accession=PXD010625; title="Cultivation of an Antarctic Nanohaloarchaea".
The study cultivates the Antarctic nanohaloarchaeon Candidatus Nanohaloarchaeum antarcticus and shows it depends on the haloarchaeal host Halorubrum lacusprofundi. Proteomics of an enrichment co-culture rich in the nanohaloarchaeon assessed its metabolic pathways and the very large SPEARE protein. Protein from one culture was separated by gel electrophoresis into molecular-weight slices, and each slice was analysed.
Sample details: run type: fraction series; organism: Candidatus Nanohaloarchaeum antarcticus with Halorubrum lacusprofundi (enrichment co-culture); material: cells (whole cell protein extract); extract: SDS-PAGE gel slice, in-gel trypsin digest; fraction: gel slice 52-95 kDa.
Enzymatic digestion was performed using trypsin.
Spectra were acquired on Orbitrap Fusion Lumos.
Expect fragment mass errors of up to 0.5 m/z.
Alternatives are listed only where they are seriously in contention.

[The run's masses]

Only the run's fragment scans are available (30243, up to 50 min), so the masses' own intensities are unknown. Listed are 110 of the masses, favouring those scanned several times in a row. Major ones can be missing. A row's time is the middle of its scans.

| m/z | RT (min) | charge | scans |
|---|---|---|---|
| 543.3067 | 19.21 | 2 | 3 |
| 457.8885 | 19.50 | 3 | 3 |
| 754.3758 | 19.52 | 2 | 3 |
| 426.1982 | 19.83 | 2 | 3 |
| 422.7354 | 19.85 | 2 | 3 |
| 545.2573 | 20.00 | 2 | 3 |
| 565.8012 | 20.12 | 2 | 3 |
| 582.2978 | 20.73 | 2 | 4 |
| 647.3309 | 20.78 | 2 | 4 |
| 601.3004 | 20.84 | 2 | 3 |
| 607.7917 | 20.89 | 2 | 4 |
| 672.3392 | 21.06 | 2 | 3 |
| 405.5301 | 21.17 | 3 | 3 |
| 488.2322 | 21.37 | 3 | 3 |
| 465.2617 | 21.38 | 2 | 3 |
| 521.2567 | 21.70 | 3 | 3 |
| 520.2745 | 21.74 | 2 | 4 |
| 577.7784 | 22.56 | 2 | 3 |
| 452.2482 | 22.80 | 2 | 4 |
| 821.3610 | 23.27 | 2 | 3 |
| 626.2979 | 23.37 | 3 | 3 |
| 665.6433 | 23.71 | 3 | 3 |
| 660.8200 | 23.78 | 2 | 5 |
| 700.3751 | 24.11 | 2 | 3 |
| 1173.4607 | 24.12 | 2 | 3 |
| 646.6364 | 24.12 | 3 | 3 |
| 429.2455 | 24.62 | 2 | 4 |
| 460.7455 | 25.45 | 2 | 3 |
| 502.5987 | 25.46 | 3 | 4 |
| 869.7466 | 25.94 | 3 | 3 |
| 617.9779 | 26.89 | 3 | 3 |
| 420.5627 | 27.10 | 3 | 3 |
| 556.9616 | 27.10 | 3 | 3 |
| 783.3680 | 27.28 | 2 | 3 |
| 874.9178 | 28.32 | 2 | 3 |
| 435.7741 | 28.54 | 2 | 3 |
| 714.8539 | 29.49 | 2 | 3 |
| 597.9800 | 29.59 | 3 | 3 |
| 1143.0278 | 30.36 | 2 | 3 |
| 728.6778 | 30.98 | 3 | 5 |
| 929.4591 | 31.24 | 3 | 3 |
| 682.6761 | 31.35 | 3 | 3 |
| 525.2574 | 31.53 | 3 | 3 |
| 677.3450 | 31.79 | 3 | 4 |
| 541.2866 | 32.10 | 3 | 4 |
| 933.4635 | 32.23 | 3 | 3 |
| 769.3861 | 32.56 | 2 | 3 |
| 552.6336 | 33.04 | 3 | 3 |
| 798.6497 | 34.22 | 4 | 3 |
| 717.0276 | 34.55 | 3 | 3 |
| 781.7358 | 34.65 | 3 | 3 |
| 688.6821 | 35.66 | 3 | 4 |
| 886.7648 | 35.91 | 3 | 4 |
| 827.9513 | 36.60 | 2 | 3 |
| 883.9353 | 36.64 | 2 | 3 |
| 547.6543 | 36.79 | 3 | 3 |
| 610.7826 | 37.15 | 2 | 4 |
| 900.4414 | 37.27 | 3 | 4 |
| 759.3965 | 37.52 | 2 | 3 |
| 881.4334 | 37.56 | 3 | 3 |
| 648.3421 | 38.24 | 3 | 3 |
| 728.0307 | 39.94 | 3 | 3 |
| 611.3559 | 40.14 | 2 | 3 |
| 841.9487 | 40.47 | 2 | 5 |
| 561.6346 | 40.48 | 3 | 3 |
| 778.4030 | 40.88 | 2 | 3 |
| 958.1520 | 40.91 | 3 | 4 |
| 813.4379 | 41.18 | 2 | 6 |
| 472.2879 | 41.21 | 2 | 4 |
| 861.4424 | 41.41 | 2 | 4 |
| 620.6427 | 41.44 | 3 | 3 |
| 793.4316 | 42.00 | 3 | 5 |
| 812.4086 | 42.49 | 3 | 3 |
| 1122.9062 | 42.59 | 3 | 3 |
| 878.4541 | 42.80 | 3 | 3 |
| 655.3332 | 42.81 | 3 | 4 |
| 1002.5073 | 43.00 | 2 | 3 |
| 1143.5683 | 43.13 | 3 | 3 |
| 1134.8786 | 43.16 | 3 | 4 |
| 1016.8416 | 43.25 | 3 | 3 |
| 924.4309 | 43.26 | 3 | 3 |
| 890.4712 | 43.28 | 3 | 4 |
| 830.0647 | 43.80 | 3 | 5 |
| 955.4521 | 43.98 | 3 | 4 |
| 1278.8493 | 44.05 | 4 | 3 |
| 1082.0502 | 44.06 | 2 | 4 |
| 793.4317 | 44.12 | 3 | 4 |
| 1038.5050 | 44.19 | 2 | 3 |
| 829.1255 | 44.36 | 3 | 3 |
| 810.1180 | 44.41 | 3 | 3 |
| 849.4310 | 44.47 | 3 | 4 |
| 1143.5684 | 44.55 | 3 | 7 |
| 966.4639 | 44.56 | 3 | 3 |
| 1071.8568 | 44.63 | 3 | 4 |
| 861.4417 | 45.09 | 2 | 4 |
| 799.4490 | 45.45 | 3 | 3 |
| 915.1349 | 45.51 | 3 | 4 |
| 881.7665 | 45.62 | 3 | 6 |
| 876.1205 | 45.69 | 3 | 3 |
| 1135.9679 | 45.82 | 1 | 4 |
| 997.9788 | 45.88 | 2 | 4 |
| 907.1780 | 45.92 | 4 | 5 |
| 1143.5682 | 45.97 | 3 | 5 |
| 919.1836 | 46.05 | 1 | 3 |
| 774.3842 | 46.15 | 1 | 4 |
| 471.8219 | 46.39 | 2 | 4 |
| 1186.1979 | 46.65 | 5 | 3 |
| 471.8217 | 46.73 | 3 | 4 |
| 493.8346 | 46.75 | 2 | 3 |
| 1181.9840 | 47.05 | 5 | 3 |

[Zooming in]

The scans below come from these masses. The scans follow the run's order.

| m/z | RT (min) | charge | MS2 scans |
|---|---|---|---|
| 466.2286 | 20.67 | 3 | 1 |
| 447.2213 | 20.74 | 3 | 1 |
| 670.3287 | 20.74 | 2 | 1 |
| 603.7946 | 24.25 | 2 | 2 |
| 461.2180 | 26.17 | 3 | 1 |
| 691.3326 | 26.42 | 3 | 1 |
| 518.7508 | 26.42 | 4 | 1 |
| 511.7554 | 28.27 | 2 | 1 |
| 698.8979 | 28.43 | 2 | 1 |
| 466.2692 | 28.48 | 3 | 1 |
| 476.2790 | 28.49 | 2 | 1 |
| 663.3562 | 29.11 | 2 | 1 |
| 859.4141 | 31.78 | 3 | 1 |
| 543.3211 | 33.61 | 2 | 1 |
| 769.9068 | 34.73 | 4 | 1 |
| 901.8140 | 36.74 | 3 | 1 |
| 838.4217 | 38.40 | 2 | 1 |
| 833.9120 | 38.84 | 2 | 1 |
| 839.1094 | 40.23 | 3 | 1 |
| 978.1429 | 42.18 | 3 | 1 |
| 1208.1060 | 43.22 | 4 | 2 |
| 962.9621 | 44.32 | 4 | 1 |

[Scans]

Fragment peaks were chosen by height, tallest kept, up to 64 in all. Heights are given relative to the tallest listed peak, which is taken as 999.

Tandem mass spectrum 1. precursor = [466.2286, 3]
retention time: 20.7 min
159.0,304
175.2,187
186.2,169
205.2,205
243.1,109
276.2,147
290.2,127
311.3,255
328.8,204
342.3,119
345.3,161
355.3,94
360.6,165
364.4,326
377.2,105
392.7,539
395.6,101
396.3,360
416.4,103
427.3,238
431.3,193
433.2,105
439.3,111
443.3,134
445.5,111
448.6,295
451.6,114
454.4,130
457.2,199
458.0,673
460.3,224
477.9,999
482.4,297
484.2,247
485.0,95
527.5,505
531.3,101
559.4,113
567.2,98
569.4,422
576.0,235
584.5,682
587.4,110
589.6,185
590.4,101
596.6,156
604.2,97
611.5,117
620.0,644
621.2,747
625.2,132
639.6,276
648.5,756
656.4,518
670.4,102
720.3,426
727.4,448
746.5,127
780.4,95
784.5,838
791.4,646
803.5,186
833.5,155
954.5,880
Hits: {"TGANVYAVHH(cam)DR": 0.50, "TGANVYAVH(cam)HDR": 0.20}
Localization is not certain.
Marked peaks under the best match: 159.0 = b2, 175.2 = y1, 290.2 = y2, 311.3 = y4 2+, 396.3 = y6 2+, 443.3 = b5, 457.2 = b9 2+, 460.3 = parent-H2O 3+, 477.9 = y7 2+, 484.2 = y3, 485.0 = y3 iso1, 527.5 = y8 2+, 584.5 = y9 2+, 604.2 = y4-NH3, 620.0 = y10 2+, 621.2 = y4, 648.5 = y11 2+, 720.3 = y5, 791.4 = y6, 954.5 = y7

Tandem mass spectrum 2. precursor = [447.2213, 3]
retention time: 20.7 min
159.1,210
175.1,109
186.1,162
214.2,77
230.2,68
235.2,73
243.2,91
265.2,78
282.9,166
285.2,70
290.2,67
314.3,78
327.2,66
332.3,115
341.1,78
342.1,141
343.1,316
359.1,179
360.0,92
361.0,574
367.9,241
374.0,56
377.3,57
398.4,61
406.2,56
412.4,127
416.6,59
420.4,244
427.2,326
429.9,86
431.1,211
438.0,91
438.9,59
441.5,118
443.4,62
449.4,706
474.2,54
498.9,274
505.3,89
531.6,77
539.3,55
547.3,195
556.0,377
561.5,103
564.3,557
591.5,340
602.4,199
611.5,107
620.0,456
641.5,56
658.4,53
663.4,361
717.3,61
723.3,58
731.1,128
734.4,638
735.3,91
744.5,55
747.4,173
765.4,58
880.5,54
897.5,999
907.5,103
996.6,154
Hits: {"TGANVYAVHHDR": 0.99}
Marked peaks: 159.1 = b2, 175.1 = y1, 214.2 = y3 2+, 230.2 = b3, 282.9 = y4 2+, 290.2 = y2, 332.3 = y5 2+, 367.9 = y6 2+, 427.2 = y3, 441.5 = parent-H2O 3+, 443.4 = b5, 449.4 = y7 2+, 498.9 = y8 2+, 556.0 = y9 2+, 564.3 = y4, 591.5 = y10 2+, 620.0 = y11 2+, 663.4 = y5, 717.3 = y6-NH3, 734.4 = y6, 735.3 = y6 iso1, 897.5 = y7, 996.6 = y8

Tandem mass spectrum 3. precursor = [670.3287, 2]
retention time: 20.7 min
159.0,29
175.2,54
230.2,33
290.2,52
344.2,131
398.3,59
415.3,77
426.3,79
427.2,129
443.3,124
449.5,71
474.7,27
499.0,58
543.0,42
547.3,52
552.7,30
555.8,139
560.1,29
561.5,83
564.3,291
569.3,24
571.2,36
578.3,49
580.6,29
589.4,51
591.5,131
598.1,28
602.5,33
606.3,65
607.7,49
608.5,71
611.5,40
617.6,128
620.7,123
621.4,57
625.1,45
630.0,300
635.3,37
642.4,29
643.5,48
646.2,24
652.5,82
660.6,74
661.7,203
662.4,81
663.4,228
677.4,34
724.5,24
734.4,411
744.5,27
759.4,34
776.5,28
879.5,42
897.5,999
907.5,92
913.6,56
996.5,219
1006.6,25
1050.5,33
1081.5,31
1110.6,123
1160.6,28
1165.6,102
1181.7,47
Same neutral mass as scan 2, at another charge and at about the same time. Shared peaks include that scan's y3, y4, y5, y6, y7, y8, y9 2+ and y10 2+.
Hits: {"TGANVYAVHHDR": 0.99}
Marked peaks: 159.0 = b2, 175.2 = y1, 230.2 = b3, 290.2 = y2, 344.2 = b4, 415.3 = a5, 426.3 = b5-NH3, 427.2 = y3, 443.3 = b5, 555.8 = y9 2+, 564.3 = y4, 578.3 = a6, 589.4 = b6-NH3, 591.5 = y10 2+, 606.3 = b6, 661.7 = parent-H2O 2+, 663.4 = y5, 677.4 = b7, 734.4 = y6, 759.4 = b8-NH3, 776.5 = b8, 879.5 = y7-H2O, 897.5 = y7, 913.6 = b9, 996.5 = y8, 1050.5 = b10, 1110.6 = y9, 1165.6 = b11, 1181.7 = y10

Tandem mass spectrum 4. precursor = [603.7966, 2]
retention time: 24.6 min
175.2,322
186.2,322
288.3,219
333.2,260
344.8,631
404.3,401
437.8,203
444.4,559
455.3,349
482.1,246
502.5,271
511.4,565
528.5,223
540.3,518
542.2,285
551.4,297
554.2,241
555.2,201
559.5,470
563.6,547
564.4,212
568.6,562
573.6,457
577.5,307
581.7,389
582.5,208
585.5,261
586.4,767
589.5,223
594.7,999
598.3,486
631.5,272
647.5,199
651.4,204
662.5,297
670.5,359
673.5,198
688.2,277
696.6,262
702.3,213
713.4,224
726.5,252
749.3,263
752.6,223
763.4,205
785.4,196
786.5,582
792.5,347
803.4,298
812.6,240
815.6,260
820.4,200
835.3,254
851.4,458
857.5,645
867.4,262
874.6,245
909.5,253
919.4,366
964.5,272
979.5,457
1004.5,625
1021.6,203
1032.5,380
Hits: {"ANFADEDRIR": 0.99}
Marked peaks: 175.2 = y1, 186.2 = b2, 288.3 = y2, 333.2 = b3, 344.8 = y5 2+, 404.3 = b4, 437.8 = y7 2+, 444.4 = y3, 511.4 = y8 2+, 568.6 = y9 2+, 594.7 = parent-H2O 2+, 763.4 = b7, 785.4 = y6-H2O, 803.4 = y6, 874.6 = y7, 919.4 = b8, 1021.6 = y8, 1032.5 = b9

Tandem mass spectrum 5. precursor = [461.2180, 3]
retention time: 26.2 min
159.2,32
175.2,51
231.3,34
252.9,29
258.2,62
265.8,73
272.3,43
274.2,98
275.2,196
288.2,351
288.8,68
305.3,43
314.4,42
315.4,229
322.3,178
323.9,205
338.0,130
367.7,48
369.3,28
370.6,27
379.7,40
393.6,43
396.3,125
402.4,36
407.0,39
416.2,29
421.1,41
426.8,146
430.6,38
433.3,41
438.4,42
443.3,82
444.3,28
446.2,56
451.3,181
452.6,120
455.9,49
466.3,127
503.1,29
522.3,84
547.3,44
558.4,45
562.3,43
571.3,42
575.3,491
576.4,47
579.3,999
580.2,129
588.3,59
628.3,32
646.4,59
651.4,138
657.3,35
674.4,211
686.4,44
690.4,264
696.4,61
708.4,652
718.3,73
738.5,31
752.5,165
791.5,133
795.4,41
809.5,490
Hits: {"HHWNVEGAEFR": 0.99}
Marked peaks: 159.2 = imm. W, 175.2 = y1, 275.2 = b2, 288.2 = b4 2+, 322.3 = y2, 338.0 = b5 2+, 402.4 = b6 2+, 443.3 = b3-H2O, 444.3 = b3-H2O iso1, 451.3 = y3, 466.3 = b8 2+, 522.3 = y4, 575.3 = b4, 576.4 = b4 iso1, 579.3 = y5, 580.2 = y5 iso1, 674.4 = b5, 690.4 = y6-H2O, 708.4 = y6

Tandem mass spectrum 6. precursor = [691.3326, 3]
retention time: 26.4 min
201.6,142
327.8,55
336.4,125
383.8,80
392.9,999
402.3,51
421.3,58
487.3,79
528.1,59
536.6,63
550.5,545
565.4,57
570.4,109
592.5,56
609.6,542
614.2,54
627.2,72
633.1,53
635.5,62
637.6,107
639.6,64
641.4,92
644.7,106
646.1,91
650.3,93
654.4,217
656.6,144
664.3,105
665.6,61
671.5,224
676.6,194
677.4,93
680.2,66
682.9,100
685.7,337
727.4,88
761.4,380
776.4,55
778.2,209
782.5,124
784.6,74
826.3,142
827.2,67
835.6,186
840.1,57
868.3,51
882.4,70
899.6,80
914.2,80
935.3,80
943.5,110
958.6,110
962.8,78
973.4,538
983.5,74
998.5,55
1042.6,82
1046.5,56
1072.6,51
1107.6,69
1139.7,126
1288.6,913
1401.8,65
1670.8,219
Hits: {"MDRDTAAPDVTDLPGDRAR": 0.99}
Marked peaks: 201.6 = y3 2+, 336.4 = y6 2+, 392.9 = y7 2+, 402.3 = y3, 487.3 = b9 2+, 550.5 = y10 2+, 609.6 = y17 3+ or b17 3+, 644.7 = b12 2+, 654.4 = y6-NH3, 656.6 = y12 2+, 671.5 = y6, 682.9 = y13-H2O 2+, 685.7 = parent-H2O 3+, 727.4 = y14 2+, 761.4 = b7, 778.2 = y15 2+ or b15 2+, 784.6 = y7, 835.6 = y16 2+, 899.6 = y8, 914.2 = b17 2+, 973.4 = b9, 983.5 = y9-NH3, 1072.6 = b10, 1288.6 = b12, 1401.8 = b13, 1670.8 = b16

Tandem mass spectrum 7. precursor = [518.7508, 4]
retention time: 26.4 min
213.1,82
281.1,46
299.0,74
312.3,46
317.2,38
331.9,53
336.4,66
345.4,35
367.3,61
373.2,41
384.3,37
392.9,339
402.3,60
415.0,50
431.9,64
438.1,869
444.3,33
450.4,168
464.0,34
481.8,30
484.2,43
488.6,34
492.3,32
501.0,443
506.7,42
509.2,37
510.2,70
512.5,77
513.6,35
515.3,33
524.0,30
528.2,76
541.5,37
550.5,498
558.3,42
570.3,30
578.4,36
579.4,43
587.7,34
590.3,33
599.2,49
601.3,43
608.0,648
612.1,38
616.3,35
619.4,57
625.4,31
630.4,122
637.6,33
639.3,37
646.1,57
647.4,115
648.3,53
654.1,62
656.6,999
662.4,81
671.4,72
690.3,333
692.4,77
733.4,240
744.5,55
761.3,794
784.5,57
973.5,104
The same neutral mass as scan 6, in a different charge state and at about the same time. The peaks in common include that scan's b7, b9, y3, y6, y7, y7 2+, y10 2+ and y12 2+.
Hits: {"MDRDTAAPDVTDLPGDRAR": 0.99}
Marked peaks: 392.9 = y7 2+, 402.3 = y3, 438.1 = y12 3+, 450.4 = y8 2+, 501.0 = y9 2+, 550.5 = y10 2+, 608.0 = y11 2+, 619.4 = b5, 647.4 = y12-H2O 2+, 656.6 = y12 2+, 662.4 = a6, 671.4 = y6, 690.3 = b6, 733.4 = a7, 761.3 = b7, 784.5 = y7, 973.5 = b9

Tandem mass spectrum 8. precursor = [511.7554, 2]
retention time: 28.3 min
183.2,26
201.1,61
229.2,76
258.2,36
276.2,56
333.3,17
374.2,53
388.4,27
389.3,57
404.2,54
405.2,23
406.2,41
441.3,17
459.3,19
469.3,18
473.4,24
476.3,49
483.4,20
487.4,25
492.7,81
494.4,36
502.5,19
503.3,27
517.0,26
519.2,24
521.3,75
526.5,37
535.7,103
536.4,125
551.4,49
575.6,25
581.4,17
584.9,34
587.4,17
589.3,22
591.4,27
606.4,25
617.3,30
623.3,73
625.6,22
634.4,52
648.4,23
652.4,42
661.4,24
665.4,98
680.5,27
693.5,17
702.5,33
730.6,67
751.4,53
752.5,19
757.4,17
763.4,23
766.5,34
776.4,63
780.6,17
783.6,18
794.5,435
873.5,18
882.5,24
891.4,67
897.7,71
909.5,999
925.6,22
Hits: {"IDEEFIEK": 0.99}
Marked peaks: 201.1 = a2, 229.2 = b2, 258.2 = y2-H2O, 276.2 = y2, 389.3 = y3, 536.4 = y4, 634.4 = b5, 648.4 = y5-NH3, 665.4 = y5, 776.4 = y6-H2O, 794.5 = y6, 891.4 = y7-H2O, 909.5 = y7

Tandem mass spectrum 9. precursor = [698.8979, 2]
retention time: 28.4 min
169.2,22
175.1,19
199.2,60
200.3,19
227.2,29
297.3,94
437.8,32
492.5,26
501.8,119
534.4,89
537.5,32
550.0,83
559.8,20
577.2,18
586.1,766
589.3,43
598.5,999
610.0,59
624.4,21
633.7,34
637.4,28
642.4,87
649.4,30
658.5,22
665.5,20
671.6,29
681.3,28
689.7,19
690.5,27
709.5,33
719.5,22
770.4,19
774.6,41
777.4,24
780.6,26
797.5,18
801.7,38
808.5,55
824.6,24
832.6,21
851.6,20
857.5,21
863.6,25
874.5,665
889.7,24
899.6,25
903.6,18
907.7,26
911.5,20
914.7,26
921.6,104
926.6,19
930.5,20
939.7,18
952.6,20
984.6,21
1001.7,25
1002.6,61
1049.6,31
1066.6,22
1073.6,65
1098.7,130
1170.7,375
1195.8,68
Hits: {"ILPAKPQDYVPR": 0.99}
Marked peaks: 199.2 = a2, 227.2 = b2, 437.8 = y7 2+, 501.8 = y8 2+, 534.4 = y4, 537.5 = y9 2+, 586.1 = y10 2+, 642.4 = y11 2+, 649.4 = y5, 777.4 = y6, 857.5 = y7-NH3, 863.6 = b8, 874.5 = y7, 984.6 = y8-H2O, 1002.6 = y8, 1073.6 = y9, 1170.7 = y10

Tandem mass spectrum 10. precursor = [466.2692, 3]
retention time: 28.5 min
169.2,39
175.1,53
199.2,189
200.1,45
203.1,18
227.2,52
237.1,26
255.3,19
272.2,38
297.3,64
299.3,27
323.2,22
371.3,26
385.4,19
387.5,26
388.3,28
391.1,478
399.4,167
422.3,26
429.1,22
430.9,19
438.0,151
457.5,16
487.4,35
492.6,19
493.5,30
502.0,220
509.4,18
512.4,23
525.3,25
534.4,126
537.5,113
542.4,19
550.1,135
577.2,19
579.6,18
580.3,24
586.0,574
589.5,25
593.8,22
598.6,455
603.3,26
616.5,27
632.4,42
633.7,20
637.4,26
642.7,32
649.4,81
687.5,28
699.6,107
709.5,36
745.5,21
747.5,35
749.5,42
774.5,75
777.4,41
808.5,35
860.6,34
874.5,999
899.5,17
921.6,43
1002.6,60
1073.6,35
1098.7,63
The same neutral mass as scan 9, in a different charge state and at about the same time. Shared peaks include scan 9's y6, y7, y7 2+, y8, y8 2+, y9, y9 2+ and y10 2+.
Hits: {"ILPAKPQDYVPR": 0.99}
Marked peaks: 175.1 = y1, 199.2 = a2, 227.2 = b2, 272.2 = y2, 371.3 = y3, 391.1 = y10 3+, 438.0 = y7 2+, 502.0 = y8 2+, 534.4 = y4, 537.5 = y9 2+, 586.0 = y10 2+, 632.4 = y5-NH3, 649.4 = y5, 777.4 = y6, 874.5 = y7, 1002.6 = y8, 1073.6 = y9

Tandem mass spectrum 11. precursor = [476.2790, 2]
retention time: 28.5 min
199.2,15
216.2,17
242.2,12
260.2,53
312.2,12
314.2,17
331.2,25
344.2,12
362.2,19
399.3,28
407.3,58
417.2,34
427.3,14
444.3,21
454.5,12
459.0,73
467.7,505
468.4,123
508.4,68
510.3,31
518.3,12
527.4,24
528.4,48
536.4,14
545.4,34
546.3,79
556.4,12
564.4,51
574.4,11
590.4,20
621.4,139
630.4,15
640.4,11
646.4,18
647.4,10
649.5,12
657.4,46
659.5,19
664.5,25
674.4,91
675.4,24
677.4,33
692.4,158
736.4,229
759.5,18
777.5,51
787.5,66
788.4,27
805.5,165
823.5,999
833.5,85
Hits: {"KSDLTFLK": 0.99}
Marked peaks: 260.2 = y2, 331.2 = b3, 407.3 = y3, 444.3 = b4, 467.7 = parent-H2O 2+, 508.4 = y4, 527.4 = b5-H2O, 528.4 = b5-NH3, 545.4 = b5, 621.4 = y5, 664.5 = a6, 674.4 = b6-H2O, 692.4 = b6, 736.4 = y6, 777.5 = a7, 787.5 = b7-H2O, 805.5 = b7, 823.5 = y7

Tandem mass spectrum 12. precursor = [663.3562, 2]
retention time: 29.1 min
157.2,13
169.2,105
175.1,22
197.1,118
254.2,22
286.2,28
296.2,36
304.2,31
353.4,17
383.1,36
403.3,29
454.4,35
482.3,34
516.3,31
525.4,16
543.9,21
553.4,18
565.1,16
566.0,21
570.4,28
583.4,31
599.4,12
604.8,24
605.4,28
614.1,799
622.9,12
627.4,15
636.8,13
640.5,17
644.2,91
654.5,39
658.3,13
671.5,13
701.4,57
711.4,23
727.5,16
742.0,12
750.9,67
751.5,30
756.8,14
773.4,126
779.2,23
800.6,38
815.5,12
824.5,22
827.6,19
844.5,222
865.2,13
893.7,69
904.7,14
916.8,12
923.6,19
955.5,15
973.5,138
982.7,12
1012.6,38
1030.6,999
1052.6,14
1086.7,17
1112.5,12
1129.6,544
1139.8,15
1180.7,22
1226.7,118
Hits: {"VPVGEAEQIVER": 0.99}
Marked peaks: 169.2 = a2, 175.1 = y1, 197.1 = b2, 286.2 = y2-H2O, 296.2 = b3, 304.2 = y2, 403.3 = y3, 454.4 = a5, 482.3 = b5, 516.3 = y4, 614.1 = y11 2+, 644.2 = y5, 773.4 = y6, 844.5 = y7, 973.5 = y8, 1012.6 = y9-H2O, 1030.6 = y9, 1129.6 = y10, 1226.7 = y11

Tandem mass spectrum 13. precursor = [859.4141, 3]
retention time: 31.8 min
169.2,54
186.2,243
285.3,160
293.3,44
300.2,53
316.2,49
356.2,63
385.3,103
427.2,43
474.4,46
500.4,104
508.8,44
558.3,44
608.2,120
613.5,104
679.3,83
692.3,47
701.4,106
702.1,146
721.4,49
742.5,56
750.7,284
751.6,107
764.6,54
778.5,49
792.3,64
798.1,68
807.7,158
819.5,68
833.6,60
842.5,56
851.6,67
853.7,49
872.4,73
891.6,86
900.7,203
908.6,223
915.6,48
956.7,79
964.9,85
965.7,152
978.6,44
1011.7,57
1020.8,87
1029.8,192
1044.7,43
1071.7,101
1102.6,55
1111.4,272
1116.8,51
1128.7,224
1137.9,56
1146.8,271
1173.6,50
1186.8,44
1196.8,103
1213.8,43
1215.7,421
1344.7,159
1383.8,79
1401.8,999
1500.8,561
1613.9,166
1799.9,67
Hits: {"GQVAYEEGEIVGESGYGTHIDRPI": 0.99}
Marked peaks: 169.2 = b2-NH3, 186.2 = b2, 285.3 = b3, 356.2 = b4, 385.3 = y3, 500.4 = y4, 613.5 = y5, 701.4 = y13 2+, 750.7 = y6 or y14 2+, 807.7 = y15 2+, 833.6 = y7-H2O, 851.6 = y7, 853.7 = parent-H2O 3+, 891.6 = y8-NH3 or y17-H2O 2+, 900.7 = y17 2+, 908.6 = y8, 964.9 = y18 2+, 1020.8 = y19-H2O 2+, 1029.8 = y19 2+, 1071.7 = y9, 1111.4 = y20 2+, 1128.7 = y10, 1146.8 = y21 2+, 1215.7 = y11, 1344.7 = y12, 1383.8 = y13-H2O, 1401.8 = y13, 1500.8 = y14, 1613.9 = y15, 1799.9 = y17

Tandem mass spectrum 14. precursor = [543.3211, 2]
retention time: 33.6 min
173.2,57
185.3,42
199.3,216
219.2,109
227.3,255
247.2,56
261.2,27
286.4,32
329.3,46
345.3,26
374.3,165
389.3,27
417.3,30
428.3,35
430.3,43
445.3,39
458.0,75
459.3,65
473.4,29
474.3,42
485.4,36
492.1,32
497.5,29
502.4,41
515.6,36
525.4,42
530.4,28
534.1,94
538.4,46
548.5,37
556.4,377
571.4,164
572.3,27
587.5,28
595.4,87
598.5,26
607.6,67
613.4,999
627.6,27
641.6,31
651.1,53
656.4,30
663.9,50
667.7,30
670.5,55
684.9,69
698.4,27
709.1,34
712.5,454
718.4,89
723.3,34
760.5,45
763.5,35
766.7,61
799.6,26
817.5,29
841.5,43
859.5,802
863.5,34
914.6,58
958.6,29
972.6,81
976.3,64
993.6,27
Hits: {"LLFVGPPGTGK": 0.70, "ILFVGPPGTGK": 0.30}
I/L variants: identical fragment masses.
Marked peaks under the best match: 199.3 = a2, 227.3 = b2, 345.3 = y4-NH3, 374.3 = b3, 430.3 = y9 2+, 445.3 = a4, 459.3 = y5, 473.4 = b4, 502.4 = a5, 530.4 = b5, 534.1 = parent-H2O 2+, 538.4 = y6-H2O, 556.4 = y6, 595.4 = y7-H2O, 613.4 = y7, 627.6 = b6, 712.5 = y8, 763.5 = b8-H2O, 841.5 = y9-H2O, 859.5 = y9, 972.6 = y10

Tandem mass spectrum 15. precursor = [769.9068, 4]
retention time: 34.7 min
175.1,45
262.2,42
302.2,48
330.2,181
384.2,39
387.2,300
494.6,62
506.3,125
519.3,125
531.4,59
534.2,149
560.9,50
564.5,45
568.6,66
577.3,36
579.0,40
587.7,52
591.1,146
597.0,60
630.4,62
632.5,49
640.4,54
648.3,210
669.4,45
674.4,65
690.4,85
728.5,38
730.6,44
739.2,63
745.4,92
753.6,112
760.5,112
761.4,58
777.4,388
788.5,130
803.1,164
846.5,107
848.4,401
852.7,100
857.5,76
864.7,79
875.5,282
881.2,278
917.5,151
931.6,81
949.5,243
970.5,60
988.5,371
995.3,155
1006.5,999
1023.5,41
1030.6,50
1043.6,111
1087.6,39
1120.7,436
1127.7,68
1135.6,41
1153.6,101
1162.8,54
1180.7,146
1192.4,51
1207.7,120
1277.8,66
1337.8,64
Hits: {"ILPDHTFRQNDPAVVGVEVISGTVQNNR at M+1": 0.90}
Marked peaks: 175.1 = y1, 531.4 = y4, 630.4 = y5, 669.4 = b11 2+, 753.6 = b13 2+, 788.5 = y7, 803.1 = b14 2+, 852.7 = b15 2+, 857.5 = y8-H2O, 875.5 = y8, 881.2 = b16 2+, 970.5 = y9-H2O, 988.5 = y9, 995.3 = b18 2+, 1087.6 = y10, 1135.6 = b21-H2O 2+, 1337.8 = b11

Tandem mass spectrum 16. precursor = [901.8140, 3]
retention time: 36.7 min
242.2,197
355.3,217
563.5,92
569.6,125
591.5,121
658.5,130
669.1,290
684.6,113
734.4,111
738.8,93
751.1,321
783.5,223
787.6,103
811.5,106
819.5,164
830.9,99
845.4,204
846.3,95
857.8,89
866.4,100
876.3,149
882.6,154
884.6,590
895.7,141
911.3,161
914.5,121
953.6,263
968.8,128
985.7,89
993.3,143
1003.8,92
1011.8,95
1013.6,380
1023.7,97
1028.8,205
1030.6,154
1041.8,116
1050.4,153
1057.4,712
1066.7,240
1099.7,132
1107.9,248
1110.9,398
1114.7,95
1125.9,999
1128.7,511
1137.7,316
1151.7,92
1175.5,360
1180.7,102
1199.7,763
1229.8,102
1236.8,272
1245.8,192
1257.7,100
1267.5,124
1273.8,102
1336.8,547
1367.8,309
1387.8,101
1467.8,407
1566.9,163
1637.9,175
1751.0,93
Hits: {"AVALVHGAYALAVMHADEPESLLVAR": 0.99}
Marked peaks: 242.2 = b3, 355.3 = b4, 563.5 = a6, 569.6 = b12 2+, 591.5 = b6, 658.5 = y6, 669.1 = y12 2+, 684.6 = b14 2+, 734.4 = y13 2+, 751.1 = y21 3+, 787.6 = y7, 819.5 = y15 2+, 876.3 = y16 2+, 882.6 = b9, 884.6 = y8, 953.6 = b10, 993.3 = y18 2+, 1013.6 = y9, 1023.7 = b20 2+, 1028.8 = y19 2+, 1057.4 = y20 2+, 1066.7 = b11, 1114.7 = b22-H2O 2+, 1125.9 = y21 2+, 1128.7 = y10, 1137.7 = b12, 1175.5 = y22 2+, 1199.7 = y11, 1229.8 = b24 2+, 1236.8 = b13, 1267.5 = y24 2+, 1336.8 = y12, 1367.8 = b14, 1467.8 = y13, 1566.9 = y14, 1637.9 = y15, 1751.0 = y16

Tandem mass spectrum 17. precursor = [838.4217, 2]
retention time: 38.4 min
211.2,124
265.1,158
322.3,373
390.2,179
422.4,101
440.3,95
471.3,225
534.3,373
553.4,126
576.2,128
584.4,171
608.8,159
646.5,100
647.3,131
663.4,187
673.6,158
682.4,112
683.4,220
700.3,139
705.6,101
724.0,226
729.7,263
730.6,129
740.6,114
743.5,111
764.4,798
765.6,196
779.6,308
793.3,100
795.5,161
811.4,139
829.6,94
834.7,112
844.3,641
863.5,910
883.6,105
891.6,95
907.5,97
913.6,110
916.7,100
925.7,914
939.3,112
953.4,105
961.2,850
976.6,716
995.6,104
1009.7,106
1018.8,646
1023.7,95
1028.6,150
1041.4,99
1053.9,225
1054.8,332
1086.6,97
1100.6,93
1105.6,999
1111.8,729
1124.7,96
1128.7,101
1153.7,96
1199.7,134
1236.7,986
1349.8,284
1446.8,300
Hits: {"AGTPLMEIVTEPDFR": 0.99}
Marked peaks: 322.3 = y2, 440.3 = b5, 534.3 = y4, 553.4 = b6-H2O, 663.4 = y5, 682.4 = b7-H2O, 700.3 = b7, 724.0 = y12 2+, 764.4 = y6, 765.6 = y6 iso1, 795.5 = b8-H2O, 829.6 = parent-H2O 2+, 863.5 = y7, 976.6 = y8, 995.6 = b10-H2O, 1105.6 = y9, 1124.7 = b11-H2O, 1236.7 = y10, 1349.8 = y11, 1446.8 = y12

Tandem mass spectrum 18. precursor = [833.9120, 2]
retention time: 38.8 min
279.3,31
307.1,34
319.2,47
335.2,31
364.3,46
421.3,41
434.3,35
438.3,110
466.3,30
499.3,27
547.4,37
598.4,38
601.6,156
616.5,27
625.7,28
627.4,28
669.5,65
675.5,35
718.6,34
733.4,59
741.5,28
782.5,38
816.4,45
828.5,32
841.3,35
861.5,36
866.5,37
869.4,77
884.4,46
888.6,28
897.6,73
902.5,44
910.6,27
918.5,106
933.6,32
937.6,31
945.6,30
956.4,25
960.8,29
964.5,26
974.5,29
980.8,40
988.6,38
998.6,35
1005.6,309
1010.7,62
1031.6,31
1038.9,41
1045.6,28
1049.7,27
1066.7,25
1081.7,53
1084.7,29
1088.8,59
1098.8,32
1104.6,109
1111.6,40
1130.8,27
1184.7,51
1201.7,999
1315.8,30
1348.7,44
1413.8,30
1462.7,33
Hits: {"GFGGFPVSGQWLVC(cam)R": 0.99}
Marked peaks: 319.2 = b4, 335.2 = y2, 434.3 = y3, 438.3 = a5, 466.3 = b5, 547.4 = y4, 601.6 = y10 2+, 733.4 = y5, 861.5 = y6, 918.5 = y7, 988.6 = y8-NH3, 1005.6 = y8, 1104.6 = y9, 1184.7 = y10-NH3, 1201.7 = y10, 1348.7 = y11, 1462.7 = y13

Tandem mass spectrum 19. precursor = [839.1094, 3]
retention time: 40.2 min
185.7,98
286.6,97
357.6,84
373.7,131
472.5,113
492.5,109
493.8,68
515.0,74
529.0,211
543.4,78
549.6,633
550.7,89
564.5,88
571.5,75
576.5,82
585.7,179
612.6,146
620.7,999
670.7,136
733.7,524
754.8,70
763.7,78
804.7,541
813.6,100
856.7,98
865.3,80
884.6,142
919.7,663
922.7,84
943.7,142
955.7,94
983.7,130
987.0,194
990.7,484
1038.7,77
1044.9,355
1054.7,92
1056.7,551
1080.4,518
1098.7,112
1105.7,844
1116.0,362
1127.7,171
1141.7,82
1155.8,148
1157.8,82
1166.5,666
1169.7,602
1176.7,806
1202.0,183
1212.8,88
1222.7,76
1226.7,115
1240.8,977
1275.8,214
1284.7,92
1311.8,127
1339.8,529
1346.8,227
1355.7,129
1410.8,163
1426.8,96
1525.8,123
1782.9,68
Hits: {"LATAADEDRLLAVADADALAGFAVR": 0.99}
Marked peaks: 357.6 = b4, 472.5 = b9 2+, 492.5 = y4, 529.0 = b10 2+, 543.4 = b6, 549.6 = y5, 550.7 = y5 iso1, 585.7 = b11 2+, 620.7 = y6, 670.7 = b13 2+, 733.7 = y7, 754.8 = b15-H2O 2+, 763.7 = b15 2+, 804.7 = y8, 856.7 = b17 2+, 865.3 = y17 2+, 919.7 = y9, 922.7 = y18 2+, 943.7 = b9, 987.0 = y19 2+, 990.7 = y10, 1038.7 = b10-H2O, 1044.9 = y20 2+, 1056.7 = b10, 1080.4 = y21 2+, 1105.7 = y11, 1116.0 = y22 2+, 1141.7 = a11, 1166.5 = y23 2+, 1169.7 = b11, 1176.7 = y12, 1202.0 = y24 2+, 1222.7 = b12-H2O, 1240.8 = b12, 1275.8 = y13, 1339.8 = b13, 1346.8 = y14, 1410.8 = b14, 1525.8 = b15, 1782.9 = b18

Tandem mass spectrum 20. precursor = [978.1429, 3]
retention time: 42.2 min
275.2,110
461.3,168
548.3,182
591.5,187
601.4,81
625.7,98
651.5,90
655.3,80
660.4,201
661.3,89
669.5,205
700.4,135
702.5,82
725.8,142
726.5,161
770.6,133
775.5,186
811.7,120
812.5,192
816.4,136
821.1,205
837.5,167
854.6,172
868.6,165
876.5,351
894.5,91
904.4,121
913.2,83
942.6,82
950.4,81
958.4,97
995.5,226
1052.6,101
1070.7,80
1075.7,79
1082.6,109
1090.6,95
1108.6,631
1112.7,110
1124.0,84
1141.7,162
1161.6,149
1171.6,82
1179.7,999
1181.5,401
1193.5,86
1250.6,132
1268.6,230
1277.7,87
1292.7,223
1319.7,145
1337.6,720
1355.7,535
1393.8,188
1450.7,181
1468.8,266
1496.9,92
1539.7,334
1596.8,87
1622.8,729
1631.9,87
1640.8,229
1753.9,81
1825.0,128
Hits: {"(pyro)-QLFDNVHGTGESSLATIAMTTNLSWAGK": 0.99}
Marked peaks: 275.2 = y3, 461.3 = y4, 548.3 = y5, 591.5 = b11 2+, 601.4 = b5, 700.4 = b6, 770.6 = b15 2+, 775.5 = y7, 816.4 = y24 3+, 821.1 = b16 2+, 837.5 = b7, 854.6 = y25 3+, 868.6 = b17-H2O 2+, 876.5 = y8, 894.5 = b8, 913.2 = b18 2+, 995.5 = b9, 1052.6 = b10, 1070.7 = b21-H2O 2+, 1090.6 = y10-H2O, 1108.6 = y10, 1161.6 = y11-H2O, 1179.7 = y11, 1181.5 = b11, 1193.5 = b23 2+, 1250.6 = b12-H2O, 1268.6 = b12, 1292.7 = y12, 1337.6 = b13-H2O, 1355.7 = b13, 1393.8 = y13, 1450.7 = b14-H2O, 1468.8 = b14, 1539.7 = b15, 1622.8 = b16-H2O, 1640.8 = b16, 1753.9 = b17, 1825.0 = b18

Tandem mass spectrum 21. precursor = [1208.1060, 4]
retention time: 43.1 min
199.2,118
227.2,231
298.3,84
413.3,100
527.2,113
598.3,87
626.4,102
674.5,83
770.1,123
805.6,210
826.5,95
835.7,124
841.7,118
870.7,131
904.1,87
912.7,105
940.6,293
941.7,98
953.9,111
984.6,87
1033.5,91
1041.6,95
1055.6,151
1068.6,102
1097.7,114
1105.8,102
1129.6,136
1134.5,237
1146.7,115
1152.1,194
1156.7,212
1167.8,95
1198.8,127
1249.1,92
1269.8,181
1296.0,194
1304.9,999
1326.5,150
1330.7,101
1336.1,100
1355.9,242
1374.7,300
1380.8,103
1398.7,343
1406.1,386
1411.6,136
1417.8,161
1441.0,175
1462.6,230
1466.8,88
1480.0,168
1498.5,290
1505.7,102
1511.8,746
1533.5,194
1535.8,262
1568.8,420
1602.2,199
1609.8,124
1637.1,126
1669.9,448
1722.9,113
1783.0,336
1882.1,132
Hits: no confident match

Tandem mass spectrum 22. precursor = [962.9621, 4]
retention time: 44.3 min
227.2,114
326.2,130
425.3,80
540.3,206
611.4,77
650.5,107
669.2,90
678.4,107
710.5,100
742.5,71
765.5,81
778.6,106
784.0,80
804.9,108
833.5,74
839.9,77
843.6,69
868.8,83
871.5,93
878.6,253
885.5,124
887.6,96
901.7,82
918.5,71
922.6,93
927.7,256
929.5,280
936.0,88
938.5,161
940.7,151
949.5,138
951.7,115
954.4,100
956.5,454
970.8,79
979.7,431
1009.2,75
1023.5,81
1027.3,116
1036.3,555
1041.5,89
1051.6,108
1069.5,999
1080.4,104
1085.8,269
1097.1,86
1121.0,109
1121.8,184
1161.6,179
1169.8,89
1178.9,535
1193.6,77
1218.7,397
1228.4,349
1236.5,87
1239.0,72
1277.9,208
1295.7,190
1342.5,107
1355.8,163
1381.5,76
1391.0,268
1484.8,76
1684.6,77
Hits: {"EAAEHMSEAIPEVVDAVLTTAEAEHGPDAIDAVAFSR": 0.99}
Marked peaks: 650.5 = y6, 669.2 = b6, 678.4 = y13 2+, 765.5 = y7, 778.6 = y15 2+, 804.9 = b15 2+, 878.6 = y8 or y17 2+, 885.5 = b8, 927.7 = y27 3+, 938.5 = b9-H2O, 949.5 = y9, 956.5 = b9, 970.8 = y19-H2O 2+, 979.7 = y19 2+, 1036.3 = y20 2+, 1041.5 = a10, 1051.6 = b10-H2O, 1069.5 = b10, 1085.8 = y21 2+, 1121.0 = y22 2+, 1161.6 = y11, 1169.8 = y23-H2O 2+, 1178.9 = y23 2+, 1193.6 = y34 3+, 1218.7 = y12, 1228.4 = y24 2+, 1277.9 = y25 2+, 1295.7 = b12, 1342.5 = y26 2+, 1355.8 = y13, 1391.0 = y27 2+, 1484.8 = y14

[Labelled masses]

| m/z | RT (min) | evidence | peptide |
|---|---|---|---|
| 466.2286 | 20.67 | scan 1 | TGANVYAVHH(cam)DR (uncertain) |
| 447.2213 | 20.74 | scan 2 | TGANVYAVHHDR |
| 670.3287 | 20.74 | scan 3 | TGANVYAVHHDR |
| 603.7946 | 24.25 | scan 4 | ANFADEDRIR |
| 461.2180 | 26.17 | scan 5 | HHWNVEGAEFR |
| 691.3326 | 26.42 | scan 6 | MDRDTAAPDVTDLPGDRAR |
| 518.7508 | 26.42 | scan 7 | MDRDTAAPDVTDLPGDRAR |
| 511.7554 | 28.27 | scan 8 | IDEEFIEK |
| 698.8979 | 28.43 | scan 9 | ILPAKPQDYVPR |
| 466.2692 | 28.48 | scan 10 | ILPAKPQDYVPR |
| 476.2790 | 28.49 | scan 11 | KSDLTFLK |
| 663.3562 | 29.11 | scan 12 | VPVGEAEQIVER |
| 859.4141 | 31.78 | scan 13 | GQVAYEEGEIVGESGYGTHIDRPI |
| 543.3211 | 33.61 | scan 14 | LLFVGPPGTGK (I or L uncertain) |
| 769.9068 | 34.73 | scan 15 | ILPDHTFRQNDPAVVGVEVISGTVQNNR at M+1 |
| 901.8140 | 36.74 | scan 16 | AVALVHGAYALAVMHADEPESLLVAR |
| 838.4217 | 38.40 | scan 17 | AGTPLMEIVTEPDFR |
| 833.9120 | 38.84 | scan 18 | GFGGFPVSGQWLVC(cam)R |
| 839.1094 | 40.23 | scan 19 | LATAADEDRLLAVADADALAGFAVR |
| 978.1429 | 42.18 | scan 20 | (pyro)-QLFDNVHGTGESSLATIAMTTNLSWAGK |
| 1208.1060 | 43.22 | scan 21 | unknown |
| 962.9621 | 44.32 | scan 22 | EAAEHMSEAIPEVVDAVLTTAEAEHGPDAIDAVAFSR |